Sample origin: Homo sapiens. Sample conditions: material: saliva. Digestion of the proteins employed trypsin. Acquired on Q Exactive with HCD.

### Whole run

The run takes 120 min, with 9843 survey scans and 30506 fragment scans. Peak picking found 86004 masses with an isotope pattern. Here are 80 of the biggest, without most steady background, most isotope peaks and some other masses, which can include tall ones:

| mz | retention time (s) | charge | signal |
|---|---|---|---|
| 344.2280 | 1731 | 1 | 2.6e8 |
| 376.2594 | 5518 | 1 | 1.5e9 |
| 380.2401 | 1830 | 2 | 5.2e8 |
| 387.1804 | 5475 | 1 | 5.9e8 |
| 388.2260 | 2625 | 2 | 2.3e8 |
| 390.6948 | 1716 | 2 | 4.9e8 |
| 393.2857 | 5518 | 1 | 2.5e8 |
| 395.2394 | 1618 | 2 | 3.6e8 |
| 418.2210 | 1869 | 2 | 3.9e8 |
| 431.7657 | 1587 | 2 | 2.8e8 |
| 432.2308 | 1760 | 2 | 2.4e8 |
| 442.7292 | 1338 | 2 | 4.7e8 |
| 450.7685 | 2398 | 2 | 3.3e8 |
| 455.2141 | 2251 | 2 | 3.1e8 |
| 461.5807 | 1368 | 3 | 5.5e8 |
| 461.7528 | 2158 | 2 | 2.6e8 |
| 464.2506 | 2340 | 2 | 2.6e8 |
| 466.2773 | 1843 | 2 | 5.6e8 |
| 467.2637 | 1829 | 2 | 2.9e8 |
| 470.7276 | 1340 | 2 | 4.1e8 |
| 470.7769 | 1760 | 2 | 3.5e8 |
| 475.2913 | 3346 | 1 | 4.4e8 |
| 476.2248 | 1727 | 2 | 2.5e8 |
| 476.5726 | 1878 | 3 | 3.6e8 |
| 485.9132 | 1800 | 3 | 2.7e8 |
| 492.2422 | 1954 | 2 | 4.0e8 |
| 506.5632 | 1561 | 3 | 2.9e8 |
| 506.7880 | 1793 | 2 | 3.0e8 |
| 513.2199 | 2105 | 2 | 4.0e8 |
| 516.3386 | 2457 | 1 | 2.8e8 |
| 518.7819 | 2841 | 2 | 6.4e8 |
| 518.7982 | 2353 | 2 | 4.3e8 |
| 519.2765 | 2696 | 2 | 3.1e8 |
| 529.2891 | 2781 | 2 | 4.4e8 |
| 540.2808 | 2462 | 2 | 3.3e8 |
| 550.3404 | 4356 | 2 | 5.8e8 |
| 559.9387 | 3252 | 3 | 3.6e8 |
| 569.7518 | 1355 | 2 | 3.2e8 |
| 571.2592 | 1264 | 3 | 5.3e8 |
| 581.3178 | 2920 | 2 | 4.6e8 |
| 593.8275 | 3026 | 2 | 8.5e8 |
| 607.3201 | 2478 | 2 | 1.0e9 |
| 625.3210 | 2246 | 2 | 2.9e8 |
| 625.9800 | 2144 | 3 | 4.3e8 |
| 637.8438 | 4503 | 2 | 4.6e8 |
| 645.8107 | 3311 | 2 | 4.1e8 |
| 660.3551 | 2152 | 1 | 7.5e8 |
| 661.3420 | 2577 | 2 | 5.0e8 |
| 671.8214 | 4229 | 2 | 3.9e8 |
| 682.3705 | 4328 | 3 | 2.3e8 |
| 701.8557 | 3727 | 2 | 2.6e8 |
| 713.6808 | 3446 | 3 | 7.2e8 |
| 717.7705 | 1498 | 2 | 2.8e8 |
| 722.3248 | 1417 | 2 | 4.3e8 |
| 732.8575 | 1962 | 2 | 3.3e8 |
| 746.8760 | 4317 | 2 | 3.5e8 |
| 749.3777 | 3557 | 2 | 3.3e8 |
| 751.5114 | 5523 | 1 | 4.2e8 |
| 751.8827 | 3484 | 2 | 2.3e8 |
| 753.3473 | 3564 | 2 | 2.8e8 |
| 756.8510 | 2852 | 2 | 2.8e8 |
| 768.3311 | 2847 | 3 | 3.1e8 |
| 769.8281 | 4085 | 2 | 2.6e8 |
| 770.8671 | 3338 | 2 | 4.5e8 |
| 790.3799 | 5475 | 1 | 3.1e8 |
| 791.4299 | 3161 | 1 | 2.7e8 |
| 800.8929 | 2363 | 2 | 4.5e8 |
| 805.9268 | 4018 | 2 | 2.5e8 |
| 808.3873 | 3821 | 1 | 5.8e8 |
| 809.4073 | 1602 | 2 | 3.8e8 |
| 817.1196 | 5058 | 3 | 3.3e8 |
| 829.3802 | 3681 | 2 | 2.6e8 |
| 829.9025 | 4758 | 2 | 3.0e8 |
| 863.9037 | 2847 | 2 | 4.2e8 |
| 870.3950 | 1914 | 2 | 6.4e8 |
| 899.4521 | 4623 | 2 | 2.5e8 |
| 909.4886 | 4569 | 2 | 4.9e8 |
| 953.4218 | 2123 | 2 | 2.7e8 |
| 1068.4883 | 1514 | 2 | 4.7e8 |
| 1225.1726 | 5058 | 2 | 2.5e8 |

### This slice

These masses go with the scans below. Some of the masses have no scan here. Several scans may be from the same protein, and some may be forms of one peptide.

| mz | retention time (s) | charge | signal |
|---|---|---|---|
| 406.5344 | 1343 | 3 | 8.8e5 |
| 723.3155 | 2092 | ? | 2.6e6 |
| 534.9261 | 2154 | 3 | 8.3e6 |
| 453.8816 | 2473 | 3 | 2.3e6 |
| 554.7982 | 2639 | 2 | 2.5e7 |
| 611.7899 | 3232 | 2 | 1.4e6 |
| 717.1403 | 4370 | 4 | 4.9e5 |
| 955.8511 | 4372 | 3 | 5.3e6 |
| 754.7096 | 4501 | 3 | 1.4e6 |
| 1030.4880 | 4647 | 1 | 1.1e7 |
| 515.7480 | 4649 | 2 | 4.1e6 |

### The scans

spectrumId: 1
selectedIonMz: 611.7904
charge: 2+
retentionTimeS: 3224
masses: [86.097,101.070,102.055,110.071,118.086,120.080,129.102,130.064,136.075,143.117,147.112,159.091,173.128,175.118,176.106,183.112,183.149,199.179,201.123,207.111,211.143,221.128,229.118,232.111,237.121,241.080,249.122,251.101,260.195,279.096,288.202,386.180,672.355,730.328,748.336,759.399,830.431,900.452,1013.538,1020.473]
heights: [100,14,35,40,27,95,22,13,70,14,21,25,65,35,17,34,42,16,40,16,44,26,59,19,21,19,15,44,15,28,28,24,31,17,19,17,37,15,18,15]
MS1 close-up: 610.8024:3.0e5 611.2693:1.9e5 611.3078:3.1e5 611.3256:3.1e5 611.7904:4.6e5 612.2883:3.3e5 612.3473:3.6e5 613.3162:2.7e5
Peaks accounted for: immonium E = 102.06 | immonium H = 110.07 | y1 = 118.09 | immonium F = 120.08 | a2 = 221.13 | y2-H2O = 229.12 | b2 = 249.12 | b3 = 386.18 | b6-H2O = 730.33 | b6 = 748.34
Best candidate: TFHFNTVEEV (about even, 60%)
From: Leukocyte elastase inhibitor (SERPINB1, P30740), if the peptide is right

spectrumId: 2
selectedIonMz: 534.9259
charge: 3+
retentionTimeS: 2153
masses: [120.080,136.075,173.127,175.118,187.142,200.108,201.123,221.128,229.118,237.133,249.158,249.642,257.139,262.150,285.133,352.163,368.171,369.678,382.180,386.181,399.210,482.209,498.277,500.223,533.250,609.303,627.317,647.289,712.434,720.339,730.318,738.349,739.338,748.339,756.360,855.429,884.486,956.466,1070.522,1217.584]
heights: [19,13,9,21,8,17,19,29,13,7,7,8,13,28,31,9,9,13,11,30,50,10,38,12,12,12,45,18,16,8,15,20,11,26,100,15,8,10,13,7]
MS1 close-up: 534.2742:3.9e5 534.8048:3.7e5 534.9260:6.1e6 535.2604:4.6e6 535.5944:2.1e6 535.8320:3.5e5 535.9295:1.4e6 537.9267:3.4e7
Peaks accounted for: immonium F = 120.08 | internal-TV-CO = 173.13 | y1 = 175.12 | y3²⁺ = 200.11 | internal-TV = 201.12 | a2 = 221.13 | internal-VE = 229.12 | internal-VH = 237.13 | y4²⁺ = 249.64 | internal-FH-CO = 257.14 | y2 = 262.15 | internal-FH = 285.13 | b3-H2O = 368.17 | y6-H2O²⁺ = 369.68 | y3-NH3 = 382.18 | b3 = 386.18 | y3 = 399.21 | y4 = 498.28 | internal-HFNT = 500.22 | b4 = 533.25 | y10²⁺ = 609.30 | y5 = 627.32 | b5 = 647.29 | b6-H2O = 730.32 | y6-H2O = 738.35 | y6-NH3 = 739.34 | b6 = 748.34 | y6 = 756.36 | y7 = 855.43 | y8 = 956.47 | y9 = 1070.52 | y10 = 1217.58
Best candidate: TFHFNTVEEVHSR (almost certain, 99%)
From: Leukocyte elastase inhibitor (SERPINB1, P30740)

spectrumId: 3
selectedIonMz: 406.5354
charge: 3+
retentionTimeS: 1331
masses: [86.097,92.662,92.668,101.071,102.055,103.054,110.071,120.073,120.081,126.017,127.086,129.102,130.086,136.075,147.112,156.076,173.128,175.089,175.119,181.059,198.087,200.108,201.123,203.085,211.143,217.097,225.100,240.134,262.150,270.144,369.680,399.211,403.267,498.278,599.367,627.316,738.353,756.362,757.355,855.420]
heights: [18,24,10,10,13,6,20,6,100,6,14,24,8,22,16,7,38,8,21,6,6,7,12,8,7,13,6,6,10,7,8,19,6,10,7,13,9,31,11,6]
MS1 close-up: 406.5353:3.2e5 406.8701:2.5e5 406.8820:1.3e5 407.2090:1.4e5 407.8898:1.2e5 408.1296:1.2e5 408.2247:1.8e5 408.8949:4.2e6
Relative to scan 2, this peptide measures about 385.17 Da lighter. Shared peaks include scan 2's y1, y2, y3, y3²⁺, y4, y5, y6 and y7.
Peaks accounted for: immonium E = 102.06 | immonium H = 110.07 | immonium F = 120.08 | internal-TV-CO = 173.13 | y1 = 175.12 | y3²⁺ = 200.11 | internal-TV = 201.12 | internal-HS = 225.10 | y2 = 262.15 | y6-H2O²⁺ = 369.68 | y3 = 399.21 | y4 = 498.28 | y5 = 627.32 | y6-H2O = 738.35 | y6 = 756.36 | y7 = 855.42
Best candidate: FNTVEEVHSR (almost certain, 99%)
From: Leukocyte elastase inhibitor (SERPINB1, P30740)

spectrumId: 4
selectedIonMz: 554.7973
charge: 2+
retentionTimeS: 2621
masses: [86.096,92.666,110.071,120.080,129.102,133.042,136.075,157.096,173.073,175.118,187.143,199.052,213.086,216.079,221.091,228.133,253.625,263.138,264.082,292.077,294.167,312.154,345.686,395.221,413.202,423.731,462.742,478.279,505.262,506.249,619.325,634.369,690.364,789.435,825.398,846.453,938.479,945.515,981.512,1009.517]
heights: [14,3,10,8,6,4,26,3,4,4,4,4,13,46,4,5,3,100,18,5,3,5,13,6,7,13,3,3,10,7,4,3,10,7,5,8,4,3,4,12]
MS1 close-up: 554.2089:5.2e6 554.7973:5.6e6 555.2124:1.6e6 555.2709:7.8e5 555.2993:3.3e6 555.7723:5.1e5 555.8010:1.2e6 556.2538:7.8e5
Peaks accounted for: internal-VG-CO = 129.10 | immonium Y = 136.08 | internal-VG = 157.10 | y1 = 175.12 | b2 = 263.14 | y5²⁺ = 395.22 | y6²⁺ = 423.73 | y5 = 789.44 | y6 = 846.45 | y7 = 945.52
Best candidate: YVGWK[Carbamyl]KER (about even, 50%); else YVGWKK[Carbamyl]ER (less likely, 35%)
Positional isomers that this scan does not fully resolve.
From: N-acetyltransferase ESCO2 (ESCO2, Q56NI9) (or a close relative)

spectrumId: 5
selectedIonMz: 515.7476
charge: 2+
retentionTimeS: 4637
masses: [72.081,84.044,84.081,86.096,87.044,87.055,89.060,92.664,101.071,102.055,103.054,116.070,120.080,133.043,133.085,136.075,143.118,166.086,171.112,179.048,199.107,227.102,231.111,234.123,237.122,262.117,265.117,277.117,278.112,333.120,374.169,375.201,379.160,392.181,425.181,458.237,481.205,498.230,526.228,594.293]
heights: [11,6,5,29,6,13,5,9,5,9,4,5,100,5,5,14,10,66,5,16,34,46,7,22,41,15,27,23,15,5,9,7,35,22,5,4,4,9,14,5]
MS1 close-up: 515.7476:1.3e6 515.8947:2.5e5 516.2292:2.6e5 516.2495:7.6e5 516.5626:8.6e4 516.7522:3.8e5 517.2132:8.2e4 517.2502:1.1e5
Peaks accounted for: immonium E-H2O = 84.04 | immonium L/I = 86.10 | immonium N = 87.06 | immonium E = 102.06 | immonium F = 120.08 | immonium Y = 136.08 | y1 = 166.09 | internal-PE-CO = 199.11 | internal-PE = 227.10 | internal-NF-CO = 234.12 | a2 = 237.12 | internal-NF = 262.12 | b2 = 265.12 | y2-H2O = 277.12 | internal-YN = 278.11 | y3-H2O = 374.17 | internal-NFL = 375.20 | b3 = 379.16 | y3 = 392.18 | internal-YNF = 425.18 | a4 = 498.23 | b4 = 526.23
Best candidate: TYNFLPEF (highly likely, 95%)
From: Leukocyte elastase inhibitor (SERPINB1, P30740)

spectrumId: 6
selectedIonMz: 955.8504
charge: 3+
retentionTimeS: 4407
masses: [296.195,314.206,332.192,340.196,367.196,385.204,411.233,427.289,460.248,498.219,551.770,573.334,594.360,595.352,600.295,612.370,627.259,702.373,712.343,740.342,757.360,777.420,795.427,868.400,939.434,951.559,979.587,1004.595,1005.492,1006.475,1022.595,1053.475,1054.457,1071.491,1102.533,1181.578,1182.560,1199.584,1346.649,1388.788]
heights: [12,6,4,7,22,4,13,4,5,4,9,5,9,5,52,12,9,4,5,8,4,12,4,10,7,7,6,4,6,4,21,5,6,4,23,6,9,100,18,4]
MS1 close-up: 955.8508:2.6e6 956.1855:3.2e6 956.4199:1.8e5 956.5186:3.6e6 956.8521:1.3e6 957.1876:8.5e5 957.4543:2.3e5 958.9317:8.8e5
Peaks accounted for: internal-TVL-H2O = 296.20 | internal-TVL = 314.21 | y3 = 332.19 | internal-GQPK = 411.23 | y4 = 460.25 | internal-PPSSE = 498.22 | y10²⁺ = 551.77 | y5 = 573.33 | y11²⁺ = 600.30 | internal-PPSSEE = 627.26 | y6 = 702.37 | y9 = 1005.49 | y10 = 1102.53 | y11-H2O = 1181.58 | y11-NH3 = 1182.56 | y11 = 1199.58 | y12 = 1346.65 | b14-H2O = 1388.79
Best candidate: VTVLGQPKANPTVTLFPPSSEELQANK (highly likely, 85%)
From: Immunoglobulin lambda-1 light chain (P0DOX8) (or a close relative)

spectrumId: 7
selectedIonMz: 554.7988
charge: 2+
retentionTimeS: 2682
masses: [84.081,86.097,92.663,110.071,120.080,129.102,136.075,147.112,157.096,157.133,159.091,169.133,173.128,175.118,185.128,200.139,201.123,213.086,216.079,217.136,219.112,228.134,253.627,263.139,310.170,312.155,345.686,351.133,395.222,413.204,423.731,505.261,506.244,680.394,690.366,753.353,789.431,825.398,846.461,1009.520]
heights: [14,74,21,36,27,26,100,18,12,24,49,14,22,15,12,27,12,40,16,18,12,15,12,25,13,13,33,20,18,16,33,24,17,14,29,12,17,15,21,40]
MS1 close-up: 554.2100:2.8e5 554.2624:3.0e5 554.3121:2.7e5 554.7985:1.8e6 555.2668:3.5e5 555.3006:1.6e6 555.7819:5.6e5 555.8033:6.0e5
Peaks accounted for: immonium K-NH3 = 84.08 | immonium Y = 136.08 | immonium W = 159.09 | y1 = 175.12 | b2 = 263.14 | y5²⁺ = 395.22 | y6²⁺ = 423.73 | b4 = 506.24 | y5 = 789.43 | y6 = 846.46
Best candidate: YVGWK[Carbamyl]KER (about even, 50%); else YVGWKK[Carbamyl]ER (less likely, 30%)
Positional isomers that this scan does not fully resolve.
From: N-acetyltransferase ESCO2 (ESCO2, Q56NI9) (or a close relative)

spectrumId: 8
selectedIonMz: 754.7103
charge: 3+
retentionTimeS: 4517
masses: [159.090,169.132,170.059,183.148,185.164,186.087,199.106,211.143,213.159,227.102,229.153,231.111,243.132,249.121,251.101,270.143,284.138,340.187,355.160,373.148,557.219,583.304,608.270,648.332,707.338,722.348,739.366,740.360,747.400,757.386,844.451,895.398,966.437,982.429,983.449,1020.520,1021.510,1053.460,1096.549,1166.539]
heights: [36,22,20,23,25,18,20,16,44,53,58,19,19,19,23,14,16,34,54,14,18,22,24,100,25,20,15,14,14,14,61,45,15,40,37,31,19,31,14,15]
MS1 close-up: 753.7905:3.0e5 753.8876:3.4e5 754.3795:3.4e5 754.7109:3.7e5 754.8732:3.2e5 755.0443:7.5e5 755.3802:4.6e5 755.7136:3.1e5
Peaks accounted for: b2 = 186.09 | internal-IPE = 340.19 | y5 = 608.27 | y6 = 707.34 | b7-H2O = 739.37 | b7-NH3 = 740.36 | b7 = 757.39 | y8 = 895.40 | b9-NH3 = 966.44 | y9 = 982.43 | y10 = 1053.46 | b10 = 1096.55 | y11 = 1166.54
Best candidate: GQTEGK[Carbamyl]IPELLASGMVDNMTK (less likely, 30%)
From: Leukocyte elastase inhibitor (SERPINB1, P30740), if the peptide is right

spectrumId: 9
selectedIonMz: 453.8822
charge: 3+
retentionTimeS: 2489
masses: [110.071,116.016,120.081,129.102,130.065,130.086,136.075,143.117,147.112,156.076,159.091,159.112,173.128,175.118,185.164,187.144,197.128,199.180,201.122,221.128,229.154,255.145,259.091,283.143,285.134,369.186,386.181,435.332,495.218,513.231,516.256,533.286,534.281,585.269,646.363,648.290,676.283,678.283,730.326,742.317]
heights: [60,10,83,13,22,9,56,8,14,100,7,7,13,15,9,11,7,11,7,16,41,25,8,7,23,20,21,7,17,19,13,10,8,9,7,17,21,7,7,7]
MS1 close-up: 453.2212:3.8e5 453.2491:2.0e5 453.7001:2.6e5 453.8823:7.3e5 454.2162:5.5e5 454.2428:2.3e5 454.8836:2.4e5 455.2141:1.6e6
Compared with scan 2, the neutral mass is about 243.13 Da lighter. Shared peaks include scan 2's b3. Moved by the same mass: scan 2's y3 to 156.08 (y1 here), y4 to 255.15 (y2 here), y6 to 513.23 (y4 here).
Peaks accounted for: immonium H = 110.07 | immonium F = 120.08 | y1 = 156.08 | internal-TV-CO = 173.13 | internal-TV = 201.12 | a2 = 221.13 | y2 = 255.15 | internal-EE = 259.09 | internal-FH = 285.13 | b3 = 386.18 | y4-H2O = 495.22 | y4 = 513.23 | b6-H2O = 730.33
Best candidate: TFHFNTVEEVH (more likely than not, 80%)
From: Leukocyte elastase inhibitor (SERPINB1, P30740), if the peptide is right

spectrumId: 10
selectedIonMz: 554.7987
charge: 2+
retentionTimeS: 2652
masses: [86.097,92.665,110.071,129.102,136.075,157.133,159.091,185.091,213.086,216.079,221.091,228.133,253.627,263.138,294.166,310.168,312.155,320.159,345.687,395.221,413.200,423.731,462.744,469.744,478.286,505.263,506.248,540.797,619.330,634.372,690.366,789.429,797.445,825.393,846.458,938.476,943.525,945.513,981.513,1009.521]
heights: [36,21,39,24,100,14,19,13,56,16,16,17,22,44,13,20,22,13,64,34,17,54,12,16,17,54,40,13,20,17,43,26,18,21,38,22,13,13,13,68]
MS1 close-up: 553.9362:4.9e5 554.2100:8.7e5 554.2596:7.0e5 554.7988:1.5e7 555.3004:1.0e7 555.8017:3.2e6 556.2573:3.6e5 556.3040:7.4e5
Peaks accounted for: immonium Y = 136.08 | immonium W = 159.09 | b2 = 263.14 | b3 = 320.16 | y5²⁺ = 395.22 | y6²⁺ = 423.73 | y5 = 789.43 | y6 = 846.46 | y7 = 945.51
Best candidate: YVGWK[Carbamyl]KER (about even, 55%); else YVGWKK[Carbamyl]ER (less likely, 30%)
Positional isomers that this scan does not fully resolve.
From: N-acetyltransferase ESCO2 (ESCO2, Q56NI9) (or a close relative)

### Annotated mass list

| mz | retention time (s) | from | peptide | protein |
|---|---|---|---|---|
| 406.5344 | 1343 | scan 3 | FNTVEEVHSR | SERPINB1 |
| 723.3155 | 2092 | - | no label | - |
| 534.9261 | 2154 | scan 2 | TFHFNTVEEVHSR | SERPINB1 |
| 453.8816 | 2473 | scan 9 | TFHFNTVEEVH (uncertain) | SERPINB1, if the peptide is right |
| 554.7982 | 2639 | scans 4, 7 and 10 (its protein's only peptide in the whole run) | YVGWK[Carbamyl]KER (site uncertain) | ESCO2 (or a close relative) (rests on one peptide) |
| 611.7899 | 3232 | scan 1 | TFHFNTVEEV (uncertain) | SERPINB1, if the peptide is right |
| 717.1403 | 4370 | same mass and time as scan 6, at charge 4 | VTVLGQPKANPTVTLFPPSSEELQANK | Immunoglobulin lambda-1 light chain (P0DOX8) (or a close relative) |
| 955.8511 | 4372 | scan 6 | VTVLGQPKANPTVTLFPPSSEELQANK | Immunoglobulin lambda-1 light chain (P0DOX8) (or a close relative) |
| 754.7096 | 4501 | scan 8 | GQTEGK[Carbamyl]IPELLASGMVDNMTK (only a guess) | SERPINB1, if the peptide is right |
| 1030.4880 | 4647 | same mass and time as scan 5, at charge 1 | TYNFLPEF | SERPINB1 |
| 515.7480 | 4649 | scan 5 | TYNFLPEF | SERPINB1 |

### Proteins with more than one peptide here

- Scans 2, 3 and 5: 3 peptides of Leukocyte elastase inhibitor (SERPINB1, P30740). These scans cover residues 57-69 and 97-104 of its 379 residues. Scans 1, 8 and 9 may belong here too.